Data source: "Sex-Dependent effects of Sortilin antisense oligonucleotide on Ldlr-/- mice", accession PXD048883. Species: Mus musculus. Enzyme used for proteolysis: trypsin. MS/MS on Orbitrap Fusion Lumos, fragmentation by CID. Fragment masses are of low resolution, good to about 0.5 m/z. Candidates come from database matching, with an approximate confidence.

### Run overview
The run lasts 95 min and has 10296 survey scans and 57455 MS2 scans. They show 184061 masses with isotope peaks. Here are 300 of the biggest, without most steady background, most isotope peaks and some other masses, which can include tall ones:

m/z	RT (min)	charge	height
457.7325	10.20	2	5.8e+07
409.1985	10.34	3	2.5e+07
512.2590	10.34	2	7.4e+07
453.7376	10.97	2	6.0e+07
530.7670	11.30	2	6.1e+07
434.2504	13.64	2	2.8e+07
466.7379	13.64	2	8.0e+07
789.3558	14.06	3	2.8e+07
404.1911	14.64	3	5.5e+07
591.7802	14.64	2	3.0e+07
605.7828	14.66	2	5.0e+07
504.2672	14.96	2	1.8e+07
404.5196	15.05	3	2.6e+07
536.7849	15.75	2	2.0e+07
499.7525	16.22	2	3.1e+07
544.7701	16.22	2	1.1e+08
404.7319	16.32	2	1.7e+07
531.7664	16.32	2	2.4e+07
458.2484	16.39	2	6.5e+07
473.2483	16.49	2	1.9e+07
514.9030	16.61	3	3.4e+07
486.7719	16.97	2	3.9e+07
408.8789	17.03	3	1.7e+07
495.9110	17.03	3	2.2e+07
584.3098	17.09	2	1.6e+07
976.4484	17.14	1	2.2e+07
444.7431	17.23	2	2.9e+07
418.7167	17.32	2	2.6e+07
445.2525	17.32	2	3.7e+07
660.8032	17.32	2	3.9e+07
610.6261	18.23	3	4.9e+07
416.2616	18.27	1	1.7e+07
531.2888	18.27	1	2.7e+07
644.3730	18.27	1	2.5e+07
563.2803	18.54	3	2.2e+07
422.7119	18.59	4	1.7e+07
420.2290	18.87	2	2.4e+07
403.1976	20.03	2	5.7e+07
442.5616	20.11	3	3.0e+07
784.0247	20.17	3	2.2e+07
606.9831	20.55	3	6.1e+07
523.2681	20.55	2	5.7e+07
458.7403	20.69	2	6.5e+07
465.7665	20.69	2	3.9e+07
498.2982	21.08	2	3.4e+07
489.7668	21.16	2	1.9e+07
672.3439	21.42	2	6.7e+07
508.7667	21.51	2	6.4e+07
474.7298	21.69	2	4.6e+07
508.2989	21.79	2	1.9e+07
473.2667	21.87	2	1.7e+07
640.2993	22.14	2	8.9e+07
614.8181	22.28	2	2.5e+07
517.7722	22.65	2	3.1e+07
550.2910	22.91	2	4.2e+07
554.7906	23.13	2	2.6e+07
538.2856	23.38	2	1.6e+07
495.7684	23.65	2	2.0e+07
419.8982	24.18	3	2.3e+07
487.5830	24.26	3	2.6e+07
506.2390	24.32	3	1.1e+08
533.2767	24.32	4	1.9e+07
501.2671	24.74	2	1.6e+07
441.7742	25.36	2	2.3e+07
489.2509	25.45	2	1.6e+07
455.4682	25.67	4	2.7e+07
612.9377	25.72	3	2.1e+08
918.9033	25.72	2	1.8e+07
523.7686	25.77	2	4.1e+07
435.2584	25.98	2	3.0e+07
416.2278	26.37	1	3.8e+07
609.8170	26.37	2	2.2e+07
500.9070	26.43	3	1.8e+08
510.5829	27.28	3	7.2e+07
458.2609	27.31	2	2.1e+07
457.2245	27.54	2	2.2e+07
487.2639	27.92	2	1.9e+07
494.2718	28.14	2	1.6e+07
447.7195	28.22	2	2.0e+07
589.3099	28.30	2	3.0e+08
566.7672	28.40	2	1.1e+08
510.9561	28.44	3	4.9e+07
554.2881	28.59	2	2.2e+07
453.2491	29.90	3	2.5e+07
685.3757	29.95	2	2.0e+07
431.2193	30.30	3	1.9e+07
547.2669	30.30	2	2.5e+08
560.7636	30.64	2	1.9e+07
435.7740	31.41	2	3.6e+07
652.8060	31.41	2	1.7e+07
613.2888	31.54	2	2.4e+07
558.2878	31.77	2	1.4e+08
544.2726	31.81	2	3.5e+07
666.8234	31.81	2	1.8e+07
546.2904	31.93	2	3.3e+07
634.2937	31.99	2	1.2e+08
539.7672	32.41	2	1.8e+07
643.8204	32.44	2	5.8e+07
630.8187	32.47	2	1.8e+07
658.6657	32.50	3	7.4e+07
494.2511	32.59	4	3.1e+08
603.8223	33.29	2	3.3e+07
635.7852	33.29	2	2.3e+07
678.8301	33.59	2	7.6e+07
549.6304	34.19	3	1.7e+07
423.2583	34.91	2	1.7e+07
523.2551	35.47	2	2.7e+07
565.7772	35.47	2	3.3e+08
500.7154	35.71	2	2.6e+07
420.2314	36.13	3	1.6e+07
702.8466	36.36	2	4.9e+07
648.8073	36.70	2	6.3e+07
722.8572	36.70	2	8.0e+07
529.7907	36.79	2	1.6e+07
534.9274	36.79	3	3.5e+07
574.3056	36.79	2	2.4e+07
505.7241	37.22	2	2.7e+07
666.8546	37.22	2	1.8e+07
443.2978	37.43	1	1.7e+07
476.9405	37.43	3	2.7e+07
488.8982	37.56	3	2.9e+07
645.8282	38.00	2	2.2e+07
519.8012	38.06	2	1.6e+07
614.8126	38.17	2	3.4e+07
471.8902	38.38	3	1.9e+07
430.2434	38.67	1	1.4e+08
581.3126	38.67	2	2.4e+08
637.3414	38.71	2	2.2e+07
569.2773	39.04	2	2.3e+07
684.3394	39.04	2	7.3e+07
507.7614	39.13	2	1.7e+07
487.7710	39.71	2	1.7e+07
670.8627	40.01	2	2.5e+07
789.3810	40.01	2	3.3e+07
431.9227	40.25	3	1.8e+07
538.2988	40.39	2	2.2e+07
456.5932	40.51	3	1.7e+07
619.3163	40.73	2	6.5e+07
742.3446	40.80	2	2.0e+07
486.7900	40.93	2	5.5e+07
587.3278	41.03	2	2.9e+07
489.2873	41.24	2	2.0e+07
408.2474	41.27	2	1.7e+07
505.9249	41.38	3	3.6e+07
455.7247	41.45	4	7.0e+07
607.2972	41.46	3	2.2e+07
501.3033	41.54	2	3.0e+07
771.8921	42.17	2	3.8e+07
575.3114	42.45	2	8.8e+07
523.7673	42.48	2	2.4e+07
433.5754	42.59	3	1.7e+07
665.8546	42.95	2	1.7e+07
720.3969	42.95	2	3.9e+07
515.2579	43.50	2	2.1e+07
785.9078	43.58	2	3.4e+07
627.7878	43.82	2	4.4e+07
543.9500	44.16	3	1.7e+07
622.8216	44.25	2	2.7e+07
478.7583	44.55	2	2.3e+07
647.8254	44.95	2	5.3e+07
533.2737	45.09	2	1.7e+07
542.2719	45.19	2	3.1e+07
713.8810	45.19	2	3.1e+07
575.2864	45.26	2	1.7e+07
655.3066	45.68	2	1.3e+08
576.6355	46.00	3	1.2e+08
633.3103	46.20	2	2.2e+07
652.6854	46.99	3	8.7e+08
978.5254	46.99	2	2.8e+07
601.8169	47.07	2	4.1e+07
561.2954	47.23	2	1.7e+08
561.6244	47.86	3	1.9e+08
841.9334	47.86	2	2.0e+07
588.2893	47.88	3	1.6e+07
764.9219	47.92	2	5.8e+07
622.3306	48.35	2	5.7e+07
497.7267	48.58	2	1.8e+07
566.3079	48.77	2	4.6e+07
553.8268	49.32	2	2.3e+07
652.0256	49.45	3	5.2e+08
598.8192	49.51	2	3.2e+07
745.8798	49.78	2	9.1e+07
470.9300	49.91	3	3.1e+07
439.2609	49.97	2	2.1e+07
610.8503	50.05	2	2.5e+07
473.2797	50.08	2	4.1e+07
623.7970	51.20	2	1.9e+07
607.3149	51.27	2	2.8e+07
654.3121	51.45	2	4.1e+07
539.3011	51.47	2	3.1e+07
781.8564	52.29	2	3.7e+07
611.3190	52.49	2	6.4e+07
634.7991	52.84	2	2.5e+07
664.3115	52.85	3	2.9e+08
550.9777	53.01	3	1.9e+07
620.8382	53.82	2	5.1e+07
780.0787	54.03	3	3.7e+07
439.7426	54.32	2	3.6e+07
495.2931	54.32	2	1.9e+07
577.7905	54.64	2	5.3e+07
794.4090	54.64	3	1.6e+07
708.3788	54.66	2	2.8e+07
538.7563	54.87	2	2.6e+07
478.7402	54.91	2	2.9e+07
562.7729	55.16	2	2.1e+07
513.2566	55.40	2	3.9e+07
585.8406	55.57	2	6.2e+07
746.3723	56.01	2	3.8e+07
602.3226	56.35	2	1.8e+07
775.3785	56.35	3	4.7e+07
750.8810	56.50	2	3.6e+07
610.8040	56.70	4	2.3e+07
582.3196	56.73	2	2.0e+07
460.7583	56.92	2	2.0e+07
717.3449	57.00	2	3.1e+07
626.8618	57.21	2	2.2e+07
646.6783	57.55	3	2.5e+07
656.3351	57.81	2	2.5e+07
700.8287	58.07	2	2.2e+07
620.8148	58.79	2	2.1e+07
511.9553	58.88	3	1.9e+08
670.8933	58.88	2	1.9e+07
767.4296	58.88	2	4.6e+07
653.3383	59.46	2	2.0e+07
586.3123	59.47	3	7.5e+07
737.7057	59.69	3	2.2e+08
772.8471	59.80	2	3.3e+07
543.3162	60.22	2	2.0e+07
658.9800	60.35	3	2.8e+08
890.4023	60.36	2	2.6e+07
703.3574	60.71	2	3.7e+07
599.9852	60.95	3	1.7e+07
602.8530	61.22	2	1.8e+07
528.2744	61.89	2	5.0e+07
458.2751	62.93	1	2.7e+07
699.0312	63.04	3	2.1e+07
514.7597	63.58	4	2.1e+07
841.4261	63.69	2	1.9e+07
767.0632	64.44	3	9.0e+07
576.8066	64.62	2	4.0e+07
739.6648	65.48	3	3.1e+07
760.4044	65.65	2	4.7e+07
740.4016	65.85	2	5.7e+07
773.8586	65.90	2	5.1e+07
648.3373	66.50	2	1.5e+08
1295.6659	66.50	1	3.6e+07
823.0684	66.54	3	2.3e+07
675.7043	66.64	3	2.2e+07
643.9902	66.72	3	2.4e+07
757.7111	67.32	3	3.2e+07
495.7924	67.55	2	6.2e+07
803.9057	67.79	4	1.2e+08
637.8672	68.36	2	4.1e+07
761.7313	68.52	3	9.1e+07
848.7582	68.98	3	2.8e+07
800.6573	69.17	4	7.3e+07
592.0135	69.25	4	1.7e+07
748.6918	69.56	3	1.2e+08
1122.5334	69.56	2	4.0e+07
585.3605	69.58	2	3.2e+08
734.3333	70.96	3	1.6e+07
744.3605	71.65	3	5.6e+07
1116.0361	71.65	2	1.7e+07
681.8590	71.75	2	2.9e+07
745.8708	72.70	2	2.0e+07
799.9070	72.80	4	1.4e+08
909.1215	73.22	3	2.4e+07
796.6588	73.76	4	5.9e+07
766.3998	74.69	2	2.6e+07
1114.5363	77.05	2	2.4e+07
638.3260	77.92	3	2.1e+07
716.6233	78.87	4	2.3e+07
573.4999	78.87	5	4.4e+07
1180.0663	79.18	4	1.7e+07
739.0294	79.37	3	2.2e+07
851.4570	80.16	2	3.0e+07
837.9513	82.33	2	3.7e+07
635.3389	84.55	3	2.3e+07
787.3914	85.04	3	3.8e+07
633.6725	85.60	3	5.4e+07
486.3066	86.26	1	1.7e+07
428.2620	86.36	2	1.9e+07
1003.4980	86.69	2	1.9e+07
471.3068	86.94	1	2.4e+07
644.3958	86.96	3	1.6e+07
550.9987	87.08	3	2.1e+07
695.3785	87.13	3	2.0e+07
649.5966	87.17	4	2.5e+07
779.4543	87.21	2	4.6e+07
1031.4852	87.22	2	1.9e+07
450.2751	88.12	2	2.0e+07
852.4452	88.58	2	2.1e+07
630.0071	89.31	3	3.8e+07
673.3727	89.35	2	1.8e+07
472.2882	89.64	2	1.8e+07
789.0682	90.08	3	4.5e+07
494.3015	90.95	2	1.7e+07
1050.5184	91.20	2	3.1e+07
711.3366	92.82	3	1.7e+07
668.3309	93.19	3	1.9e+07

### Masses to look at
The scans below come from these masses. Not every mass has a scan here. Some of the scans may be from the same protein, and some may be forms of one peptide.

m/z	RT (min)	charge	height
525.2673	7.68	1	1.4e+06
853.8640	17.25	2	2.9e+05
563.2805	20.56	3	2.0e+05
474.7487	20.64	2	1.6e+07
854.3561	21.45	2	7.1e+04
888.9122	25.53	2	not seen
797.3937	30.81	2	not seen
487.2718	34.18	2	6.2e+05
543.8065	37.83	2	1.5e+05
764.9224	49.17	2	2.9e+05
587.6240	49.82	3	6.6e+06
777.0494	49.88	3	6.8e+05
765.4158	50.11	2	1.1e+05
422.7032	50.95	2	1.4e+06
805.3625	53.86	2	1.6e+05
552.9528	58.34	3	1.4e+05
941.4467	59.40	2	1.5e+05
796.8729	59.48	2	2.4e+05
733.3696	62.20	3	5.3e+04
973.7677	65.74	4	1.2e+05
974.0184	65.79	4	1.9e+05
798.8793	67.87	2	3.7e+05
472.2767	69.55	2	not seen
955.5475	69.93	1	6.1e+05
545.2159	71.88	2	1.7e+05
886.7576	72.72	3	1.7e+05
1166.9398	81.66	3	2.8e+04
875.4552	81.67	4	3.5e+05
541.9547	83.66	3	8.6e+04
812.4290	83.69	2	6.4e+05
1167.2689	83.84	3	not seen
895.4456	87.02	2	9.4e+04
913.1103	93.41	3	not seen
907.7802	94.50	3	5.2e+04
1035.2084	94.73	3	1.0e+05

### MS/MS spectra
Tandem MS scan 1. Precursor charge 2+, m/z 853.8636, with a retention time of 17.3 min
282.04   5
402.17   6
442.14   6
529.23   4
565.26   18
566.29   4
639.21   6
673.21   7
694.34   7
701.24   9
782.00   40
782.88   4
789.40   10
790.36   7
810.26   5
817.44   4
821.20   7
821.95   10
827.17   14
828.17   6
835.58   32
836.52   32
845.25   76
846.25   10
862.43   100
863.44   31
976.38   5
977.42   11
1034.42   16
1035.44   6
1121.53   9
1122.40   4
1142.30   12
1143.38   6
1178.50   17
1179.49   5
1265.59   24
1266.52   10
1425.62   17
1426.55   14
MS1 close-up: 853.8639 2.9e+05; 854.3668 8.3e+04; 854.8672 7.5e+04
Peptide: GSHC(cam)SGSGDPAEYNLR
ID confidence: 0.99
Protein: Prelamin-A/C (Lmna, P48678)
Marked peaks: [(282.04, "b(3)"), (402.17, "y(3)"), (442.14, "b(4)"), (529.23, "b(5)"), (565.26, "y(4)"), (566.29, "y(4) 13C"), (673.21, "b(7)"), (694.34, "y(5)"), (701.24, "b(14)-H2O++"), (782.00, "y(14)++"), (827.17, "b(9)-H2O"), (828.17, "b(9)-H2O 13C"), (862.43, "y(7)"), (863.44, "y(7) 13C"), (977.42, "y(8)"), (1034.42, "y(9)"), (1035.44, "y(9) 13C"), (1121.53, "y(10)"), (1122.40, "y(10) 13C"), (1142.30, "b(12)"), (1143.38, "b(12) 13C"), (1178.50, "y(11)"), (1179.49, "y(11) 13C"), (1265.59, "y(12)"), (1266.52, "y(12) 13C"), (1425.62, "y(13)"), (1426.55, "y(13) 13C")]

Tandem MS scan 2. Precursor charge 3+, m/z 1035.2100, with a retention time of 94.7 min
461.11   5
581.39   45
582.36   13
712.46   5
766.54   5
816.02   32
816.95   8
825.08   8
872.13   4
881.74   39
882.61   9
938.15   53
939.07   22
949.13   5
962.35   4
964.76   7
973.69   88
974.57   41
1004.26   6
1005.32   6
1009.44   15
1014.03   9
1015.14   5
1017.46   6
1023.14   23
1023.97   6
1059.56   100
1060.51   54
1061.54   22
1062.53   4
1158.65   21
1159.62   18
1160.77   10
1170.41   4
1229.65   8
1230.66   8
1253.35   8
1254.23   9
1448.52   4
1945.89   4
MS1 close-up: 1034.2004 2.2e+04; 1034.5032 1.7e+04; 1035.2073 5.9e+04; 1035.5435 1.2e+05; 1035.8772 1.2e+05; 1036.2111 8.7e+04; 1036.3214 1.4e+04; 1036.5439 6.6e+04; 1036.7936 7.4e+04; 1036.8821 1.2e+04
Peptide: AVLTM(ox)DETGTEAAAATVLLAVPYSMPPIVR
ID confidence: 0.60
Protein: a variant or close relative of Alpha-1-antitrypsin 1-4 (Serpina1d, Q00897), if the peptide is right
Marked peaks: [(581.39, "y(5)"), (582.36, "y(5) 13C"), (712.46, "y(6)"), (766.54, "b(16)-H2O++"), (816.02, "b(17)-H2O++"), (825.08, "b(17)++"), (881.74, "b(18)++"), (938.15, "b(19)++"), (964.76, "b(20)-H2O++"), (973.69, "b(20)++"), (1014.03, "b(21)-H2O++"), (1017.46, "b(10)-H2O"), (1023.14, "b(21)++"), (1059.56, "y(9)"), (1060.51, "y(9) 13C"), (1158.65, "y(10)"), (1159.62, "y(10) 13C"), (1229.65, "y(11)"), (1230.66, "y(11) 13C"), (1253.35, "b(25)-H2O++"), (1448.52, "b(15)"), (1945.89, "b(20)")]

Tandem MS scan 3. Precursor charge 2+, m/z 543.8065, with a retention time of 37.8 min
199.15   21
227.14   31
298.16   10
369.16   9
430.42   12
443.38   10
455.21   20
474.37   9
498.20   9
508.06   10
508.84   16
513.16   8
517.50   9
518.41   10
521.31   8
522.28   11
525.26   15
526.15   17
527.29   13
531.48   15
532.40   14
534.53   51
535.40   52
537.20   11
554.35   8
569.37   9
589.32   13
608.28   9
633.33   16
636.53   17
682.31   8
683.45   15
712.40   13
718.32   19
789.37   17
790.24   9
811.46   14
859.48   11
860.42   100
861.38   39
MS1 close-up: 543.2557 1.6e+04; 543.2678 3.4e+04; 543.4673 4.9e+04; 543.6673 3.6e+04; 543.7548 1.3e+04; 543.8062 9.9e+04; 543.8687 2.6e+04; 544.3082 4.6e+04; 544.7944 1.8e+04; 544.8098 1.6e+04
Peptide: LLAAEAEELK
ID confidence: 0.85
Marked peaks: [(199.15, "a(2)"), (227.14, "b(2)"), (298.16, "b(3)"), (369.16, "b(4)"), (498.20, "b(5)"), (534.53, "p-H2O++"), (569.37, "b(6)"), (589.32, "y(5)"), (718.32, "y(6)"), (789.37, "y(7)"), (790.24, "y(7) 13C"), (860.42, "y(8)"), (861.38, "y(8) 13C")]

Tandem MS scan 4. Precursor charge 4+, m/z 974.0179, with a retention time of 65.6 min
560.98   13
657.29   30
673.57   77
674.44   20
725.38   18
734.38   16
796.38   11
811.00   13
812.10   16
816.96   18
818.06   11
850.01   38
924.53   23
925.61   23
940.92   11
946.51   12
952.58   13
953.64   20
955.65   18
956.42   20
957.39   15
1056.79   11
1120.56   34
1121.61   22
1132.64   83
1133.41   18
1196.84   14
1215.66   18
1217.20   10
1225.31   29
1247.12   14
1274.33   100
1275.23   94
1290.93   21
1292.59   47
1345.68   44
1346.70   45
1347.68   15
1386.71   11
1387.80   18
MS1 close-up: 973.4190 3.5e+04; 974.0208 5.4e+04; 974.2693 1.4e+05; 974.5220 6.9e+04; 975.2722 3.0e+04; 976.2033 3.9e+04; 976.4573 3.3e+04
Peptide: DREAKPVPQEQQTLPSVSAEQEVPQPVQAPASLLPK at M+1
ID confidence: 0.40
Protein: Uncharacterized protein C1orf198 homolog (Q8C3W1), if the peptide is right
Marked peaks: [(560.98, "y(11)++"), (673.57, "y(13)++"), (725.38, "y(7)"), (796.38, "y(8) or b(7)"), (816.96, "b(22)+++"), (850.01, "b(23)+++"), (924.53, "y(9)"), (952.58, "b(17)++"), (1056.79, "b(29)+++"), (1120.56, "y(11)"), (1121.61, "y(11) 13C"), (1215.66, "b(22)-H2O++"), (1217.20, "b(34)+++"), (1274.33, "b(23)++"), (1345.68, "y(13)"), (1346.70, "y(13) 13C"), (1386.71, "b(25)++")]

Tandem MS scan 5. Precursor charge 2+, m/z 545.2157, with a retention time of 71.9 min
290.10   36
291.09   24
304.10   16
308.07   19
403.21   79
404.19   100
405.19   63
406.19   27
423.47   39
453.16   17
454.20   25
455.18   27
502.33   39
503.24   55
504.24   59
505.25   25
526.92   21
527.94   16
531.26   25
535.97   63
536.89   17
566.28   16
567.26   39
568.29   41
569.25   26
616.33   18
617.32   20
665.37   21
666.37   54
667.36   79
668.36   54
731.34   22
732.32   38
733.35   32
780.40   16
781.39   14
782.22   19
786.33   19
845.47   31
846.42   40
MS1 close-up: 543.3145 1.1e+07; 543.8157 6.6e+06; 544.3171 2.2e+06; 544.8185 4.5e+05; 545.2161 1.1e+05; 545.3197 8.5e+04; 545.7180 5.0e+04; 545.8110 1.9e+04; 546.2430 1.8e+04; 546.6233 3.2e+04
Peptide: EC(cam)VDYM(ox)EK
ID confidence: 0.80
Protein: RalA-binding protein 1 (Ralbp1, Q62172), if the peptide is right
Marked peaks: [(290.10, "b(2)"), (423.47, "y(3)"), (504.24, "b(4)"), (505.25, "b(4) 13C"), (535.97, "p-H2O++"), (667.36, "b(5)")]

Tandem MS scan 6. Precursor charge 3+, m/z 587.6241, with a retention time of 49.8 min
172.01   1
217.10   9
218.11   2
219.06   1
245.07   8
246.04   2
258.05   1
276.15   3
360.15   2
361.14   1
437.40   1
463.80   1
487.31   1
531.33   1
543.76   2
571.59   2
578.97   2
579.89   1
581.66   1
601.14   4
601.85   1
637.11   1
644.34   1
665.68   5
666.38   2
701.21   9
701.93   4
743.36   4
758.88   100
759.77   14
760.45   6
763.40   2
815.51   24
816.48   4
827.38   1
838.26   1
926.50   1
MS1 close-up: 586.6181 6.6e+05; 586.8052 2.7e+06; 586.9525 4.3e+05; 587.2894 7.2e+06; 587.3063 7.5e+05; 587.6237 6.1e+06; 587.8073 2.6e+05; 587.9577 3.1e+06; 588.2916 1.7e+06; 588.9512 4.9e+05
Peptide: SNASIQTWDGVLQGER
ID confidence: 0.98
Protein: Double-stranded RNA-specific editase 1 (Adarb1, Q91ZS8)
Marked peaks: [(360.15, "b(4)"), (601.14, "b(6)"), (701.21, "y(6) or y(12)++")]

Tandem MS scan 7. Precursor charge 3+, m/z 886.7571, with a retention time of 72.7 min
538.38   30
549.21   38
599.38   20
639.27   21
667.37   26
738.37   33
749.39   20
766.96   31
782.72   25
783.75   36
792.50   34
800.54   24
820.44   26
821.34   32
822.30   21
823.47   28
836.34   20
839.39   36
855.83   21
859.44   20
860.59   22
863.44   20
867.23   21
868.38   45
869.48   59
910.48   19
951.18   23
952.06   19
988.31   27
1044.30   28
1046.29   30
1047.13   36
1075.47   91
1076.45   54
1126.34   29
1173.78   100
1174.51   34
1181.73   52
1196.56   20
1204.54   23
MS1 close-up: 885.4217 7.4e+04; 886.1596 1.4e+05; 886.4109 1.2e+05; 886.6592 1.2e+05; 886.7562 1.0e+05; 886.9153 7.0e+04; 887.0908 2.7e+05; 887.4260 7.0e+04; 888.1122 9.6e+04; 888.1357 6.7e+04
Peptide: SQM(ox)EFSISSLSIQEPSAATVTSDAR
ID confidence: 0.90
Protein: Uncharacterized protein C1orf198 homolog (Q8C3W1)
Marked peaks: [(538.38, "y(11)++"), (549.21, "y(5)"), (639.27, "b(5)"), (749.39, "y(7)"), (766.96, "y(15)++"), (792.50, "b(14)++"), (820.44, "y(8)"), (821.34, "b(7)-H2O"), (823.47, "y(16)++"), (839.39, "b(7)"), (867.23, "y(17)++"), (910.48, "y(18)++"), (1075.47, "y(11)"), (1076.45, "y(11) 13C"), (1126.34, "b(10)"), (1196.56, "b(11)-NH3"), (1204.54, "y(12)")]

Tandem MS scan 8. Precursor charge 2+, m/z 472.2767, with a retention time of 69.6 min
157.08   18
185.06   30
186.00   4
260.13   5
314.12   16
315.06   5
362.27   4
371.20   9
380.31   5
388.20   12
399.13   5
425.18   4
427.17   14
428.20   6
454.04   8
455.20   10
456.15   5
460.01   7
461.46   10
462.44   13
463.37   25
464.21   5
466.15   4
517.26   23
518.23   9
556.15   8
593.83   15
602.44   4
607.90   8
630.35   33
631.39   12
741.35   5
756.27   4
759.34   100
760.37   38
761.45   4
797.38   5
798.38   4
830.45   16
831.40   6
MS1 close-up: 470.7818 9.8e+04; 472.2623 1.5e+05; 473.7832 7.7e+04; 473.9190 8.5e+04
Peptide: IALEEQLK
ID confidence: 0.90
Other contenders: IAELEQLK (0.10)
Two adjacent residues could be the other way round.
Protein: ATPase family, AAA domain containing 2B (Atad2b, E9Q166)
Marked peaks (best match): [(157.08, "a(2)"), (185.06, "b(2)"), (260.13, "y(2)"), (371.20, "y(3)-NH3 or y(6)-H2O++"), (380.31, "y(6)++"), (388.20, "y(3)"), (427.17, "b(4)"), (428.20, "b(4) 13C"), (463.37, "p-H2O++"), (517.26, "y(4)"), (518.23, "y(4) 13C"), (556.15, "b(5)"), (741.35, "y(6)-H2O"), (759.34, "y(6)"), (760.37, "y(6) 13C"), (797.38, "b(7)"), (830.45, "y(7)"), (831.40, "y(7) 13C")]

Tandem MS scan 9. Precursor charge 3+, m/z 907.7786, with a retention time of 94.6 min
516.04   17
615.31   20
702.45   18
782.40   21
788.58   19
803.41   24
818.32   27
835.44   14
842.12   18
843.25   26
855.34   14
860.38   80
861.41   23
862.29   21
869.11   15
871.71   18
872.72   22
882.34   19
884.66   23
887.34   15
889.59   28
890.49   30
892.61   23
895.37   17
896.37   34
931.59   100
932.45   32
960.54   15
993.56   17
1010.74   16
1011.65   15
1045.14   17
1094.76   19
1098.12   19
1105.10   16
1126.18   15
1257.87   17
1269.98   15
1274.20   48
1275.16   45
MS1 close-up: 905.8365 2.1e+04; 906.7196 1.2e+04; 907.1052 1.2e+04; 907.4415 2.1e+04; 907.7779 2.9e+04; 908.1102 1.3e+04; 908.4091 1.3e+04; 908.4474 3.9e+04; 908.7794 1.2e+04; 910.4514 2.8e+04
Peptide: MGSENLN(deam)GQLEEFLANIGTSVQNVR
ID confidence: 0.70
Other contenders: MGSEN(deam)LNGQLEEFLANIGTSVQNVR (0.10); MGSENLNGQ(deam)LEEFLANIGTSVQNVR (0.05)
The peaks do not settle the modification site.
Protein: DCC-interacting protein 13-alpha (Appl1, Q8K3H0)
Marked peaks (best match): [(615.31, "y(5)"), (702.45, "y(6)"), (782.40, "b(14)++"), (803.41, "y(7)"), (818.32, "b(15)++"), (860.38, "y(8)"), (861.41, "y(8) 13C"), (895.37, "y(16)++"), (931.59, "b(17)++"), (1010.74, "b(19)++"), (1094.76, "b(21)-H2O++"), (1274.20, "b(24)++")]

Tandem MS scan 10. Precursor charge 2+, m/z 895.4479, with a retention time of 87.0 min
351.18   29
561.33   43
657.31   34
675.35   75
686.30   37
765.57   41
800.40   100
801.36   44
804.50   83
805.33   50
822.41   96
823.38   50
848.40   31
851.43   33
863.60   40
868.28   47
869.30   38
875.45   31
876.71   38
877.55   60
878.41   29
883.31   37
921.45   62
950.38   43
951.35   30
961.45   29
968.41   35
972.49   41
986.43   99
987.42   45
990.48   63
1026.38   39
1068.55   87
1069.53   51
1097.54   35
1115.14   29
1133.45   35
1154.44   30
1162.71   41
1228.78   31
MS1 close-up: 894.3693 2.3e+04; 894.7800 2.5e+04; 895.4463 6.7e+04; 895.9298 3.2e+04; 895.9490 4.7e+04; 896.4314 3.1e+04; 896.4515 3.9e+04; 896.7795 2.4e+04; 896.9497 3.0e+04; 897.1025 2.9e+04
Peptide: ETGM(ox)SSLFVFNPIFGK
ID confidence: 0.90
Protein: ER membrane protein complex subunit 1 (Emc1, Q8C7X2)
Marked peaks: [(351.18, "y(3)"), (561.33, "y(5)"), (657.31, "y(6)-H2O"), (675.35, "y(6)"), (822.41, "y(7)"), (823.38, "y(7) 13C"), (921.45, "y(8)"), (950.38, "b(9)-H2O"), (951.35, "b(9)-H2O 13C"), (968.41, "b(9)"), (1068.55, "y(9)"), (1069.53, "y(9) 13C")]

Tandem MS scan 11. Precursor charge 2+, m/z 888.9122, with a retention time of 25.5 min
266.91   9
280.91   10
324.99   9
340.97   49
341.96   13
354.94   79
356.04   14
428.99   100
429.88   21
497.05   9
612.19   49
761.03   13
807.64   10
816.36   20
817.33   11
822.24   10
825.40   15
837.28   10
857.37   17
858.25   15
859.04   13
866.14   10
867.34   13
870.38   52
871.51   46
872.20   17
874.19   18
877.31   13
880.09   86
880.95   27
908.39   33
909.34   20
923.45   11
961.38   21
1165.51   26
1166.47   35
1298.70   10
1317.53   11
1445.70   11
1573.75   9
Peptide: ENPRN(deam)FSDNQLQEGK
ID confidence: 0.55
Protein: Transgelin-2 (Tagln2, Q9WVA4), if the peptide is right
Marked peaks: [(340.97, "b(3)"), (497.05, "b(4)"), (612.19, "b(5)"), (816.36, "y(7)"), (817.33, "y(7) 13C"), (880.09, "p-H2O++"), (961.38, "b(8)"), (1165.51, "y(10)"), (1573.75, "b(13)")]

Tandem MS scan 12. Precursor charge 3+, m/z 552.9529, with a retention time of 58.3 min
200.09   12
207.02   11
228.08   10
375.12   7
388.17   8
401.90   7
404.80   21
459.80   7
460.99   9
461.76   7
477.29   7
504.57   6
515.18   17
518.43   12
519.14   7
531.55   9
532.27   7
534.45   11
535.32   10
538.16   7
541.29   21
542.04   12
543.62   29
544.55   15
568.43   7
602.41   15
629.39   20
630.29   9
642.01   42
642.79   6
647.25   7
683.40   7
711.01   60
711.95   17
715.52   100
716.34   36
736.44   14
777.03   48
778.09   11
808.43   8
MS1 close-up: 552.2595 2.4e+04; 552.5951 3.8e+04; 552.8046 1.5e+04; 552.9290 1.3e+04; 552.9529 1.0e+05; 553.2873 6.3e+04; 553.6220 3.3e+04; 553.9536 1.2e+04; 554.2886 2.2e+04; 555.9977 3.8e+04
Peptide: NLM(ox)FVDIPIADHQK
ID confidence: 0.99
Protein: Mannan-binding lectin serine protease 2 (Masp2, Q91WP0)
Marked peaks: [(200.09, "a(2)"), (228.08, "b(2)"), (375.12, "b(3)"), (404.80, "y(7)++"), (477.29, "y(12)+++"), (515.18, "y(13)+++"), (568.43, "y(10)++"), (642.01, "y(11)++"), (711.01, "y(6)"), (711.95, "y(6) 13C"), (715.52, "y(12)++"), (736.44, "b(6)"), (808.43, "y(7)")]

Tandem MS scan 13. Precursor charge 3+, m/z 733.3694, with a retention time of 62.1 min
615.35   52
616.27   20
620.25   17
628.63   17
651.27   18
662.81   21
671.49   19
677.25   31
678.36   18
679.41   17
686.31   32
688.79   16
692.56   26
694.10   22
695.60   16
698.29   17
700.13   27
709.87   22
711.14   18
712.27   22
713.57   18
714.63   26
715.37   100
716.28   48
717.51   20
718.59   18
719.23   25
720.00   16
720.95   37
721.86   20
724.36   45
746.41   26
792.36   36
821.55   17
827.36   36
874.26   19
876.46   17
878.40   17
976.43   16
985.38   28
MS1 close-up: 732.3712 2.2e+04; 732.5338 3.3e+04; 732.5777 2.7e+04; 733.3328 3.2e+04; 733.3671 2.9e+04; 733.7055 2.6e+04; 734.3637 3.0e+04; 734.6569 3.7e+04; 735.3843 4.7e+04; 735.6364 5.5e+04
Peptide: VQHSFEVPGELTQMPTIER
ID confidence: 0.60
Protein: Caspase-12 (Casp12, O08736), if the peptide is right
Marked peaks: [(615.35, "y(5)"), (616.27, "y(5) 13C"), (662.81, "b(12)++"), (686.31, "y(12)++"), (746.41, "y(6)"), (792.36, "b(14)++"), (827.36, "b(7)"), (874.26, "y(15)++ or y(7)")]

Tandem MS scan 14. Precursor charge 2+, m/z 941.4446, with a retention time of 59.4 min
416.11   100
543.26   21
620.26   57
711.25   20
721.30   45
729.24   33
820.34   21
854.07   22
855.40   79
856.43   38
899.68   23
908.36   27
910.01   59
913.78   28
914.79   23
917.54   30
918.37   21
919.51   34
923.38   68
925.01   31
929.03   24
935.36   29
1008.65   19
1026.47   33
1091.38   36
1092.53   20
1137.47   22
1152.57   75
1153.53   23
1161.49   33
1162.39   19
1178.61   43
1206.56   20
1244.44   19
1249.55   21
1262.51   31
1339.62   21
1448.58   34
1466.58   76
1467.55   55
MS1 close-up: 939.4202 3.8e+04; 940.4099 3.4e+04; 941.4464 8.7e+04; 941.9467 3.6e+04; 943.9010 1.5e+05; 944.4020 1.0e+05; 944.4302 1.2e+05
Peptide: DSLETSASGVDVTGFPSGR
ID confidence: 0.90
Protein: Aggrecan core protein (Acan, Q61282)
Marked peaks: [(416.11, "y(4)"), (620.26, "y(6)"), (721.30, "y(7)"), (820.34, "y(8)"), (935.36, "y(9)"), (1091.38, "y(11)"), (1092.53, "y(11) 13C"), (1161.49, "b(12)"), (1162.39, "b(12) 13C"), (1178.61, "y(12)"), (1244.44, "b(13)-H2O"), (1249.55, "y(13)"), (1262.51, "b(13)"), (1448.58, "b(15)-H2O"), (1466.58, "b(15)"), (1467.55, "b(15) 13C")]

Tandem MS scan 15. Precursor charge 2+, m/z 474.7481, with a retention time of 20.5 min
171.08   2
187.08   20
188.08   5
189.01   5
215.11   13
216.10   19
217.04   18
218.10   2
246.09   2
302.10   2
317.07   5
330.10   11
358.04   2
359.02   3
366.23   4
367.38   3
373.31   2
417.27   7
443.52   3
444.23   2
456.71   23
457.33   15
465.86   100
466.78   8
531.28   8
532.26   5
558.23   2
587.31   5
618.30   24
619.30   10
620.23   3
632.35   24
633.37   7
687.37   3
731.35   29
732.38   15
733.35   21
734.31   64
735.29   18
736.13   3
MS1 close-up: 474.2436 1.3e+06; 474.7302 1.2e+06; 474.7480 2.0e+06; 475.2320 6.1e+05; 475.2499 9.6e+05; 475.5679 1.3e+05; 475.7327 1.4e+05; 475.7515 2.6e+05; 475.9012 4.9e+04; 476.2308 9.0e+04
Peptide: SKSNNTAAR
ID confidence: 0.75
Protein: B-cell CLL/lymphoma 7 protein family member B (Bcl7b, Q921K9), if the peptide is right
Marked peaks: [(216.10, "b(2)"), (246.09, "y(2)"), (417.27, "b(4)"), (465.86, "p-H2O++"), (531.28, "b(5)"), (632.35, "b(6)"), (633.37, "b(6) 13C"), (733.35, "y(7)")]

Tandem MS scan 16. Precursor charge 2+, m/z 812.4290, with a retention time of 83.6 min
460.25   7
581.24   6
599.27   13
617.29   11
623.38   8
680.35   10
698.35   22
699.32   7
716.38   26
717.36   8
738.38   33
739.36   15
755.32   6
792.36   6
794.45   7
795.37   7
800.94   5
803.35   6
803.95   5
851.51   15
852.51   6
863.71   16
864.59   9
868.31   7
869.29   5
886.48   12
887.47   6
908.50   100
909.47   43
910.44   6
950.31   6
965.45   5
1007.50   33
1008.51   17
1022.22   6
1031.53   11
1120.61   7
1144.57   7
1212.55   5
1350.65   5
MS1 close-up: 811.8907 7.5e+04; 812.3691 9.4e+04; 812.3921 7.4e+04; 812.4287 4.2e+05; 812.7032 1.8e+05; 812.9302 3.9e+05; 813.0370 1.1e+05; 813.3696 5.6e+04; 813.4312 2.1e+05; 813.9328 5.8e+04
Peptide: SSVDDLVGIDYSLLK
ID confidence: 0.99
Protein: Phospholipid transfer protein (Pltp, P55065)
Marked peaks: [(460.25, "y(4)"), (599.27, "b(6)-H2O"), (617.29, "b(6)"), (623.38, "y(5)"), (698.35, "b(7)-H2O"), (716.38, "b(7)"), (717.36, "b(7) 13C"), (738.38, "y(6)"), (739.36, "y(6) 13C"), (755.32, "b(8)-H2O"), (803.35, "p-H2O++"), (851.51, "y(7)"), (852.51, "y(7) 13C"), (868.31, "b(9)-H2O"), (869.29, "b(9)-H2O 13C"), (886.48, "b(9)"), (887.47, "b(9) 13C"), (908.50, "y(8)"), (909.47, "y(8) 13C"), (1007.50, "y(9)"), (1008.51, "y(9) 13C"), (1120.61, "y(10)"), (1350.65, "y(12)")]

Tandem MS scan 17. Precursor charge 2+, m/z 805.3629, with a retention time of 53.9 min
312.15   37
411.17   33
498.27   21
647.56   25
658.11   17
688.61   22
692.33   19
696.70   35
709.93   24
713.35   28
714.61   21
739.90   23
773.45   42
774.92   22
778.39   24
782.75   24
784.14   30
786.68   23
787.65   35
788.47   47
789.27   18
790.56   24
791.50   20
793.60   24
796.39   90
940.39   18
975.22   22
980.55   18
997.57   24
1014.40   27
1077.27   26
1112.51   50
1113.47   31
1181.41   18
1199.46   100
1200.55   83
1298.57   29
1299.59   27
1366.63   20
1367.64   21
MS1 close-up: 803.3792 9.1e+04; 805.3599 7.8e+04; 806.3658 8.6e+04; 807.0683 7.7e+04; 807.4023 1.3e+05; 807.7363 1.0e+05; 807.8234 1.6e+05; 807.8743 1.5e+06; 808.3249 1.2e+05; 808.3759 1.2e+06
Peptide: DPVVSN(deam)GNLDM(ox)EFR
ID confidence: 0.99
Protein: Phospholipid transfer protein (Pltp, P55065)
Marked peaks: [(312.15, "b(3)"), (411.17, "b(4)"), (498.27, "b(5)"), (713.35, "y(5)"), (796.39, "p-H2O++"), (940.39, "y(7)"), (997.57, "y(8)"), (1112.51, "y(9)"), (1113.47, "y(9) 13C"), (1181.41, "y(10)-H2O"), (1199.46, "y(10)"), (1200.55, "y(10) 13C"), (1298.57, "y(11)"), (1299.59, "y(11) 13C")]

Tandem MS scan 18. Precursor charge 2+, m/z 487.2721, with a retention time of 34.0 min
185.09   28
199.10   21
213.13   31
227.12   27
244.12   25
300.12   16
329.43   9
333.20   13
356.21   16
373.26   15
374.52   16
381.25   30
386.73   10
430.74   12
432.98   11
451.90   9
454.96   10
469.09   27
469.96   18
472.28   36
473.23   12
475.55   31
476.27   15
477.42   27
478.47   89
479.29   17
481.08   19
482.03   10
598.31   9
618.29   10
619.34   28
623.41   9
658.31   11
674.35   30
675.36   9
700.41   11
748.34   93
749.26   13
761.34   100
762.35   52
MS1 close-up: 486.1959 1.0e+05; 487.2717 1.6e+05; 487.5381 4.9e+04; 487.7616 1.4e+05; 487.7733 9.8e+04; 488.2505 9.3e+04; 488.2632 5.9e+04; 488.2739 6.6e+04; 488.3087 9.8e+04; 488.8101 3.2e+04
Peptide: LVSPGFPEK
ID confidence: 0.95
Protein: Mannan-binding lectin serine protease 2 (Masp2, Q91WP0)
Marked peaks: [(185.09, "a(2)"), (213.13, "b(2)"), (300.12, "b(3)"), (373.26, "y(3)"), (381.25, "y(7)++"), (430.74, "y(8)++"), (478.47, "p-H2O++"), (674.35, "y(6)"), (675.36, "y(6) 13C"), (761.34, "y(7)"), (762.35, "y(7) 13C")]

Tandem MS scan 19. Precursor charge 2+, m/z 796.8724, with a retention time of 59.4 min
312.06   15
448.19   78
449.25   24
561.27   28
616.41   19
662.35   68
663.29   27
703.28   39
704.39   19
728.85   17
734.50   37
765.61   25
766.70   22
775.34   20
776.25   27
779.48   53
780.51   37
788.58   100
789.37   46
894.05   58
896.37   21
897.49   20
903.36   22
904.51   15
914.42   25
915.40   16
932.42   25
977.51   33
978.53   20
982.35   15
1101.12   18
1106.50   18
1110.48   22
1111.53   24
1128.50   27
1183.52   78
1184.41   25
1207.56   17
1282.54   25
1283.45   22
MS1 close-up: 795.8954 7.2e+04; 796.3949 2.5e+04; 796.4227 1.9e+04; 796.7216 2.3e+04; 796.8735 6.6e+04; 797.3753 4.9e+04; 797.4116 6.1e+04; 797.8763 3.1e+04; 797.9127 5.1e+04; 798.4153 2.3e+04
Peptide: DPVVSNGNLDMEFR
ID confidence: 0.60
Protein: Phospholipid transfer protein (Pltp, P55065), if the peptide is right
Marked peaks: [(312.06, "b(3)"), (896.37, "b(9)")]

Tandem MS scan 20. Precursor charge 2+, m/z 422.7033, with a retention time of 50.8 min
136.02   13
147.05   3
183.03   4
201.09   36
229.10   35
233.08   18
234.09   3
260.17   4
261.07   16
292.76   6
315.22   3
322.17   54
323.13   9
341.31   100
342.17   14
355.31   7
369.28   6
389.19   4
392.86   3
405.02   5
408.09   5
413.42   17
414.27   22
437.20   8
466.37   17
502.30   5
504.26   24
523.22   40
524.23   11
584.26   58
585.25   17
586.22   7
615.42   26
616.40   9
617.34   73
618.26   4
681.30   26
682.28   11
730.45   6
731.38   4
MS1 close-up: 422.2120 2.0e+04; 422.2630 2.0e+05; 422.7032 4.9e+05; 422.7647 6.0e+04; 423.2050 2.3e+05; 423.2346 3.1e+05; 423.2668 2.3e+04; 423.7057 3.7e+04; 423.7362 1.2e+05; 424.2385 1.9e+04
Peptide: IDMGSHGK
ID confidence: 0.50
Protein: ERBB receptor feedback inhibitor 1 (Errfi1, Q99JZ7), if the peptide is right
Marked peaks: [(147.05, "y(1)"), (201.09, "a(2)"), (229.10, "b(2)"), (341.31, "y(3)"), (389.19, "a(4)"), (504.26, "b(5)")]

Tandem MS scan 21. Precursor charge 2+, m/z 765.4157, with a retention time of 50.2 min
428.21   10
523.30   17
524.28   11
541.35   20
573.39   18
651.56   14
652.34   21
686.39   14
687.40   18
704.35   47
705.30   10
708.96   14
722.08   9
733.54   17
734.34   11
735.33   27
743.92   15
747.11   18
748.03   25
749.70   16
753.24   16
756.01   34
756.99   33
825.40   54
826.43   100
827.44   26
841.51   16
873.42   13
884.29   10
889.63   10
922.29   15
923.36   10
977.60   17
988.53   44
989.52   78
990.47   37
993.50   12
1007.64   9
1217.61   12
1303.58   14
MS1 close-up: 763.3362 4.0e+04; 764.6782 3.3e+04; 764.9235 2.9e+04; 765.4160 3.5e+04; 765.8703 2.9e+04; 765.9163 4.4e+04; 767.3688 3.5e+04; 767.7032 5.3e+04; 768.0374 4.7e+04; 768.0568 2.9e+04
Peptide: LINSLYPEGQ(deam)APVK
ID confidence: 0.85
Protein: Transgelin-2 (Tagln2, Q9WVA4)
Marked peaks: [(428.21, "b(4)"), (523.30, "b(5)-H2O"), (541.35, "b(5)"), (652.34, "y(12)++"), (686.39, "b(6)-H2O"), (687.40, "b(6)-NH3"), (704.35, "b(6)"), (705.30, "b(6) 13C"), (708.96, "y(13)++"), (756.01, "p-H2O++"), (826.43, "y(8)"), (827.44, "y(8) 13C"), (989.52, "y(9)"), (990.47, "y(9) 13C"), (1303.58, "y(12)")]

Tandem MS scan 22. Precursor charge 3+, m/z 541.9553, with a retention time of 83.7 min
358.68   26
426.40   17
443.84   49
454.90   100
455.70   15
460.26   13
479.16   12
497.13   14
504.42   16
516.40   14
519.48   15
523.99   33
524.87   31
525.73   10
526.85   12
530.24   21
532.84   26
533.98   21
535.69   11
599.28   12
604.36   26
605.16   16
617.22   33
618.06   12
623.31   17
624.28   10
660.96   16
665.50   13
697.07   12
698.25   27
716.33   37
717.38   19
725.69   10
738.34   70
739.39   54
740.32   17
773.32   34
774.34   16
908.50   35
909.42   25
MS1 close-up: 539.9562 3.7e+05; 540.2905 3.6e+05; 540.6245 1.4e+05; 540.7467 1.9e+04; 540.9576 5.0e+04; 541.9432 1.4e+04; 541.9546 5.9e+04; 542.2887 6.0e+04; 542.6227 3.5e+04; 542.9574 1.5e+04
Same neutral mass as scan 16, at another charge and at about the same time. Recurring here: that scan's b(6), b(7), y(4), y(5), y(6) and y(8).
Peptide: SSVDDLVGIDYSLLK
ID confidence: 0.99
Protein: Phospholipid transfer protein (Pltp, P55065)
Marked peaks: [(358.68, "b(7)++"), (426.40, "y(7)++"), (443.84, "b(9)++"), (454.90, "y(8)++"), (460.26, "y(4)"), (504.42, "y(9)++"), (617.22, "b(6)"), (618.06, "b(6) 13C"), (623.31, "y(5)"), (698.25, "b(7)-H2O"), (716.33, "b(7)"), (717.38, "b(7) 13C"), (725.69, "y(13)++"), (738.34, "y(6)"), (773.32, "b(8)"), (774.34, "b(8) 13C"), (908.50, "y(8)"), (909.42, "y(8) 13C")]

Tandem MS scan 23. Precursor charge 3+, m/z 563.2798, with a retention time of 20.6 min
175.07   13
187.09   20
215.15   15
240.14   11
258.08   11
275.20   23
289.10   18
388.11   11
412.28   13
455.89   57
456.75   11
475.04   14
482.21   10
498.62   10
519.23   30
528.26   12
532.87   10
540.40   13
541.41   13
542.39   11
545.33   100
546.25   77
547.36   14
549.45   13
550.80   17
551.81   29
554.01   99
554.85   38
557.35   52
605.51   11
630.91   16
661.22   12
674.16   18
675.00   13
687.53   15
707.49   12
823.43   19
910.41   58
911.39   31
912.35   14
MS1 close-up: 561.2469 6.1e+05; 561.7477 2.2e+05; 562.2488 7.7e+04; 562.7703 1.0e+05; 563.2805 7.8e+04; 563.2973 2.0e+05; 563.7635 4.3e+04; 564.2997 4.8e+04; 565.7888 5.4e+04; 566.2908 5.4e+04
Peptide: SVDKDFESSSMKISK
ID confidence: 0.45
Protein: E3 ubiquitin-protein ligase RBBP6 (Rbbp6, P97868), if the peptide is right
Marked peaks: [(187.09, "b(2)"), (412.28, "b(4)-H2O"), (498.62, "y(9)++ or b(9)++"), (532.87, "b(10)-H2O++"), (545.33, "b(5)"), (557.35, "p-H2O+++")]

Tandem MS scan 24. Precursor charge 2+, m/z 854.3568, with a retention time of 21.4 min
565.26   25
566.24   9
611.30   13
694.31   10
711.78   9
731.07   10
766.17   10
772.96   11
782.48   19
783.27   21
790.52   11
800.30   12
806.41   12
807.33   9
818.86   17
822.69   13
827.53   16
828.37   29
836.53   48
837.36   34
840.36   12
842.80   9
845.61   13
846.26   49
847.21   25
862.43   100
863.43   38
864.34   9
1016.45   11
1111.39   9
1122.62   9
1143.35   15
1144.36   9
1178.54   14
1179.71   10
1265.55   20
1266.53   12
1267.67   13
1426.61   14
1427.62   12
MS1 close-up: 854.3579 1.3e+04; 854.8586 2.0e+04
Peptide: unassigned

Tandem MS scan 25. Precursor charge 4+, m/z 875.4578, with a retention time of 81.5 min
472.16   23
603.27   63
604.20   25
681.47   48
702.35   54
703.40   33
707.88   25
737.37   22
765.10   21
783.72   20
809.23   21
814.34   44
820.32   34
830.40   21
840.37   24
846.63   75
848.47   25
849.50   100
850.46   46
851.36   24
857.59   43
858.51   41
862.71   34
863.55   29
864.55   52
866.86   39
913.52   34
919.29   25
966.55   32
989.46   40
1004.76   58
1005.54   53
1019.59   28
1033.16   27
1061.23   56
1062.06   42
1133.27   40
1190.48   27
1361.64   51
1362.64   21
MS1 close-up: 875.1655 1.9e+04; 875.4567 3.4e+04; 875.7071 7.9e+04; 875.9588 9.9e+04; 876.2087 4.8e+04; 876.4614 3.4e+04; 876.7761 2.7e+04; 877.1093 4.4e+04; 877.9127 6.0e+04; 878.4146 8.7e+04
Peptide: SFQHLLQTLNRPDSELQLSTGNGLFVNNDLK
ID confidence: 0.90
Protein: Alpha-1-antitrypsin 1-4 (Serpina1d, Q00897) (or a close relative)
Marked peaks: [(472.16, "y(4)-NH3 or a(4)"), (603.27, "y(5)"), (604.20, "y(5) 13C"), (702.35, "y(6)"), (707.88, "b(18)+++"), (846.63, "b(23)+++"), (849.50, "y(7)"), (850.46, "y(7) 13C"), (866.86, "y(16)++"), (919.29, "y(25)-H2O+++"), (1004.76, "b(17)++"), (1019.59, "y(9)"), (1061.23, "b(18)++"), (1133.27, "y(10)"), (1190.48, "y(11)")]

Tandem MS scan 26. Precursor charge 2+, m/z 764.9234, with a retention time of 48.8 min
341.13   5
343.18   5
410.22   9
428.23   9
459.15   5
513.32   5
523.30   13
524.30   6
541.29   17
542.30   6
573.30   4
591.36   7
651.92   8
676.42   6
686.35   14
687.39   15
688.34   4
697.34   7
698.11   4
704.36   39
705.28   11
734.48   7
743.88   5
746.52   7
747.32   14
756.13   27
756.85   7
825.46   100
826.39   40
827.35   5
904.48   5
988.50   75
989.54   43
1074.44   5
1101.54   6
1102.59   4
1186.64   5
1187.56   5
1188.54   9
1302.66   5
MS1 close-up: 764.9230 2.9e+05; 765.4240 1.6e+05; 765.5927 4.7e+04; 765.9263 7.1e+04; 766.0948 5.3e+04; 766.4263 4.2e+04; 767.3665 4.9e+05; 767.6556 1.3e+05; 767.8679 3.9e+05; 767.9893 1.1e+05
Relative to scan 21, the neutral mass is about 0.98 Da lighter. The peaks in common include that scan's b(4), b(5), b(6) and y(12)++.
Peptide: LINSLYPEGQAPVK
ID confidence: 0.99
Protein: Transgelin-2 (Tagln2, Q9WVA4)
Marked peaks: [(341.13, "b(3)"), (343.18, "y(3)"), (410.22, "b(4)-H2O"), (428.23, "b(4)"), (513.32, "a(5)"), (523.30, "b(5)-H2O"), (541.29, "b(5)"), (651.92, "y(12)++"), (676.42, "a(6)"), (686.35, "b(6)-H2O"), (687.39, "b(6)-NH3"), (688.34, "b(6)-NH3 13C"), (704.36, "b(6)"), (705.28, "b(6) 13C"), (756.13, "p-H2O++"), (825.46, "y(8)"), (826.39, "y(8) 13C"), (988.50, "y(9)"), (989.54, "y(9) 13C"), (1101.54, "y(10)"), (1102.59, "y(10) 13C"), (1186.64, "b(11)"), (1187.56, "b(11) 13C"), (1188.54, "y(11)"), (1302.66, "y(12)")]

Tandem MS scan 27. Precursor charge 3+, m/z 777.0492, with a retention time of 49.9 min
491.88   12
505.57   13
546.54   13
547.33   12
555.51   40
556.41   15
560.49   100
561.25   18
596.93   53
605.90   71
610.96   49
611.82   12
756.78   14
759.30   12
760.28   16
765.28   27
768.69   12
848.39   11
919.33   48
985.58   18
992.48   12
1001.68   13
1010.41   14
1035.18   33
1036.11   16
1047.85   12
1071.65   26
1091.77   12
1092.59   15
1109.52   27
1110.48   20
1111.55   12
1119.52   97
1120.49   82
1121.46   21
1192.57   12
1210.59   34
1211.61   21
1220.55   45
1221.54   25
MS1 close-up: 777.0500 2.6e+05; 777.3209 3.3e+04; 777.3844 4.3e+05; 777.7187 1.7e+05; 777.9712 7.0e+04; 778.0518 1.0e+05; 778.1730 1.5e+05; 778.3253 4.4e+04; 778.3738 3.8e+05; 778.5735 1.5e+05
Peptide: EQQSHLSSIVTPEEQEFVNK
ID confidence: 0.90
Protein: Aggrecan core protein (Acan, Q61282)
Marked peaks: [(555.51, "b(10)++"), (560.49, "y(9)++"), (596.93, "b(11)-H2O++"), (605.90, "b(11)++"), (610.96, "y(10)++"), (760.28, "y(13)++"), (985.58, "b(17)++"), (992.48, "b(9)-H2O"), (1010.41, "b(9)"), (1035.18, "b(18)++"), (1109.52, "b(10)"), (1110.48, "b(10) 13C"), (1119.52, "y(9)"), (1120.49, "y(9) 13C"), (1192.57, "b(11)-H2O"), (1210.59, "b(11)"), (1211.61, "b(11) 13C"), (1220.55, "y(10)"), (1221.54, "y(10) 13C")]

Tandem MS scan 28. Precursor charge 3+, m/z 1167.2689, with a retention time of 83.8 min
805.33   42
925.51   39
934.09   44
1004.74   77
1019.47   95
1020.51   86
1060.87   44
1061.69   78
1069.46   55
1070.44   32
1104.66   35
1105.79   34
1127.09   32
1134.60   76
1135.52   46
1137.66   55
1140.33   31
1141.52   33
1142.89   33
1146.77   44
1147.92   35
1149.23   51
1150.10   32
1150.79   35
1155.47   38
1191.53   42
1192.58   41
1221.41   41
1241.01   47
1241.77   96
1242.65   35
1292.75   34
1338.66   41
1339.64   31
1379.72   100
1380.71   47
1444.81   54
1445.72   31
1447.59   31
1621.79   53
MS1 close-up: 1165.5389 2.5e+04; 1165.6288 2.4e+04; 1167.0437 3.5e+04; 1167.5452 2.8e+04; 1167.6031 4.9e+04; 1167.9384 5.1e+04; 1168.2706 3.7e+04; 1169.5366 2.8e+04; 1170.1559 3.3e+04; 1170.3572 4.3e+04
Peptide: none found

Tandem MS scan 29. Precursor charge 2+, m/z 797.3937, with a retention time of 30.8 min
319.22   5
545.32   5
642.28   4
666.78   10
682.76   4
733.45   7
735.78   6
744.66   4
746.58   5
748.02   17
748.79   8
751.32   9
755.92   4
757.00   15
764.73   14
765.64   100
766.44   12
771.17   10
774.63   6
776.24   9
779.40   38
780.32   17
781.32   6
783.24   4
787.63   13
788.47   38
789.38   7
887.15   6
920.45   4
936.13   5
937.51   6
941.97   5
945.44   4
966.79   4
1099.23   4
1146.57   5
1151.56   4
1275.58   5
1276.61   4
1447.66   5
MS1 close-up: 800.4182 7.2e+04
Peptide: GM(ox)TSEERELLIGDK
ID confidence: 0.90
Protein: Periostin (Postn, Q62009)
Marked peaks: [(319.22, "y(3)"), (545.32, "y(5)"), (666.78, "b(12)++"), (779.40, "a(7)"), (787.63, "y(7)"), (788.47, "p-H2O++"), (1275.58, "b(11)"), (1276.61, "b(11) 13C"), (1447.66, "b(13)")]

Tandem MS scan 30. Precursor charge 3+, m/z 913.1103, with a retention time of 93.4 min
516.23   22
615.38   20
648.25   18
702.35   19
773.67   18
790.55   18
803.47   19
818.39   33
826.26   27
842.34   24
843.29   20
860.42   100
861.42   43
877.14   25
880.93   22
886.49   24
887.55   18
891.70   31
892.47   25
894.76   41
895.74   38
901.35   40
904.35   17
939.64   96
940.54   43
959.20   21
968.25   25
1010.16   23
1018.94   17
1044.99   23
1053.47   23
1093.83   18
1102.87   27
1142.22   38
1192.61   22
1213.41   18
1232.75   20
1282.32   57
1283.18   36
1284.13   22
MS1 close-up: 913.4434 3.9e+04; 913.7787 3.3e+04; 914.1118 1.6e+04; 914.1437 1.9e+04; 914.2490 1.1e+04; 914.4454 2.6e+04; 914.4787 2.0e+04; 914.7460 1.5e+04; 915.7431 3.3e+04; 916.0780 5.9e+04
Peptide: M(ox)GSENLN(deam)GQLEEFLANIGTSVQNVR
ID confidence: 0.65
Other contenders: M(ox)GSEN(deam)LNGQLEEFLANIGTSVQNVR (0.15); M(ox)GSENLNGQ(deam)LEEFLANIGTSVQNVR (0.05)
The peaks do not settle the modification site.
Protein: DCC-interacting protein 13-alpha (Appl1, Q8K3H0)
Marked peaks (best match): [(516.23, "y(4)"), (615.38, "y(5)"), (648.25, "b(6)"), (702.35, "y(6)"), (790.55, "b(14)++"), (803.47, "y(7)"), (826.26, "b(15)++"), (860.42, "y(8)"), (861.42, "y(8) 13C"), (886.49, "y(16)-H2O++"), (939.64, "b(17)++"), (959.20, "b(18)-H2O++ or y(17)++"), (968.25, "b(18)++"), (1018.94, "b(19)++"), (1232.75, "b(23)++"), (1282.32, "b(24)++")]

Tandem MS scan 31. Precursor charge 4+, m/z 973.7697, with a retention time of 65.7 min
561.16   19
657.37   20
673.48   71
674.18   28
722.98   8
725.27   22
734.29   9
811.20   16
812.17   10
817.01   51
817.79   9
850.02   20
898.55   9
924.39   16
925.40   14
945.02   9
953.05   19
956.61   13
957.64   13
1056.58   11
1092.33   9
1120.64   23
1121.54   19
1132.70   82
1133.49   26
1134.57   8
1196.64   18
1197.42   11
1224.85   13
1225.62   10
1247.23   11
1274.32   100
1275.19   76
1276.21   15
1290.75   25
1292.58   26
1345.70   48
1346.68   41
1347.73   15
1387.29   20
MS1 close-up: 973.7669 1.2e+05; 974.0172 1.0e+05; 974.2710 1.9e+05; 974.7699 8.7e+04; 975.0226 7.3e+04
Peptide: DREAKPVPQEQQTLPSVSAEQEVPQPVQAPASLLPK
ID confidence: 0.60
Protein: Uncharacterized protein C1orf198 homolog (Q8C3W1), if the peptide is right
Marked peaks: [(673.48, "y(13)++"), (722.98, "y(14)++"), (725.27, "y(7)"), (817.01, "b(22)+++"), (924.39, "y(9)"), (1056.58, "b(29)+++"), (1120.64, "y(11)"), (1121.54, "y(11) 13C"), (1224.85, "b(22)++"), (1274.32, "b(23)++"), (1345.70, "y(13)"), (1346.68, "y(13) 13C")]

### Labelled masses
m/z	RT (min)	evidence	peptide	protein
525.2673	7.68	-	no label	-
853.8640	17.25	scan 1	GSHC(cam)SGSGDPAEYNLR	Lmna
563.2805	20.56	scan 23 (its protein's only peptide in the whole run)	SVDKDFESSSMKISK (only a guess)	Rbbp6, if the peptide is right (rests on one peptide)
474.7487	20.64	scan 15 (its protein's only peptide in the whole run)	SKSNNTAAR (uncertain)	Bcl7b, if the peptide is right (rests on one peptide)
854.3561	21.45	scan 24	no label	-
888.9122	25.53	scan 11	ENPRN(deam)FSDNQLQEGK (uncertain)	Tagln2, if the peptide is right
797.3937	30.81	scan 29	GM(ox)TSEERELLIGDK	Postn
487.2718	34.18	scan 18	LVSPGFPEK	Masp2
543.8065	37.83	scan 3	LLAAEAEELK	-
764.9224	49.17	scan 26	LINSLYPEGQAPVK	Tagln2
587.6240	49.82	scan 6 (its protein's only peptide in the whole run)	SNASIQTWDGVLQGER	Adarb1 (rests on one peptide)
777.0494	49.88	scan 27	EQQSHLSSIVTPEEQEFVNK	Acan
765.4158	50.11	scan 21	LINSLYPEGQ(deam)APVK	Tagln2
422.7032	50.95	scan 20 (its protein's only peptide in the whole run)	IDMGSHGK (uncertain)	Errfi1, if the peptide is right (rests on one peptide)
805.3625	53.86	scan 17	DPVVSN(deam)GNLDM(ox)EFR	Pltp
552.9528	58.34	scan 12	NLM(ox)FVDIPIADHQK	Masp2
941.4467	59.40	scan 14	DSLETSASGVDVTGFPSGR	Acan
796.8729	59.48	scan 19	DPVVSNGNLDMEFR (uncertain)	Pltp, if the peptide is right
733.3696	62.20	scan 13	VQHSFEVPGELTQMPTIER (uncertain)	Casp12, if the peptide is right
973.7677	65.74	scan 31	DREAKPVPQEQQTLPSVSAEQEVPQPVQAPASLLPK (uncertain)	Uncharacterized protein C1orf198 homolog (Q8C3W1), if the peptide is right
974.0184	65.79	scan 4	DREAKPVPQEQQTLPSVSAEQEVPQPVQAPASLLPK at M+1 (only a guess)	Uncharacterized protein C1orf198 homolog (Q8C3W1), if the peptide is right
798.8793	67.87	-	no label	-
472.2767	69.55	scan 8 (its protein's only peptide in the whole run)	IALEEQLK	Atad2b (rests on one peptide)
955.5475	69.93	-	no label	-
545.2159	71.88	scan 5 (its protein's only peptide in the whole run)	EC(cam)VDYM(ox)EK (uncertain)	Ralbp1, if the peptide is right (rests on one peptide)
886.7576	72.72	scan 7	SQM(ox)EFSISSLSIQEPSAATVTSDAR	Uncharacterized protein C1orf198 homolog (Q8C3W1)
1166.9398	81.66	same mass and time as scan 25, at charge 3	SFQHLLQTLNRPDSELQLSTGNGLFVNNDLK	Serpina1d (or a close relative)
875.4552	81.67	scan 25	SFQHLLQTLNRPDSELQLSTGNGLFVNNDLK	Serpina1d (or a close relative)
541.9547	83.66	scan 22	SSVDDLVGIDYSLLK	Pltp
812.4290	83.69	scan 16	SSVDDLVGIDYSLLK	Pltp
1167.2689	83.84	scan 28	no label	-
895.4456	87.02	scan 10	ETGM(ox)SSLFVFNPIFGK	Emc1
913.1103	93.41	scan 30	M(ox)GSENLN(deam)GQLEEFLANIGTSVQNVR (site uncertain)	Appl1
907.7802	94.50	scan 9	MGSENLN(deam)GQLEEFLANIGTSVQNVR (site uncertain)	Appl1
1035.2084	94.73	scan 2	AVLTM(ox)DETGTEAAAATVLLAVPYSMPPIVR (uncertain)	a variant or close relative of Serpina1d, if the peptide is right

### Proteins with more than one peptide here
- Scans 12 and 18: 2 peptides of Mannan-binding lectin serine protease 2 (Masp2, Q91WP0). These scans cover residues 30-38 and 584-597 of its 685 residues.
- Scans 14 and 27: 2 peptides of Aggrecan core protein (Acan, Q61282). These scans cover residues 1153-1171 and 1952-1971 of its 2132 residues.
- Scans 16, 17 and 22: 2 peptides of Phospholipid transfer protein (Pltp, P55065). These scans cover residues 207-235 of its 493 residues. Scan 19 may belong here too.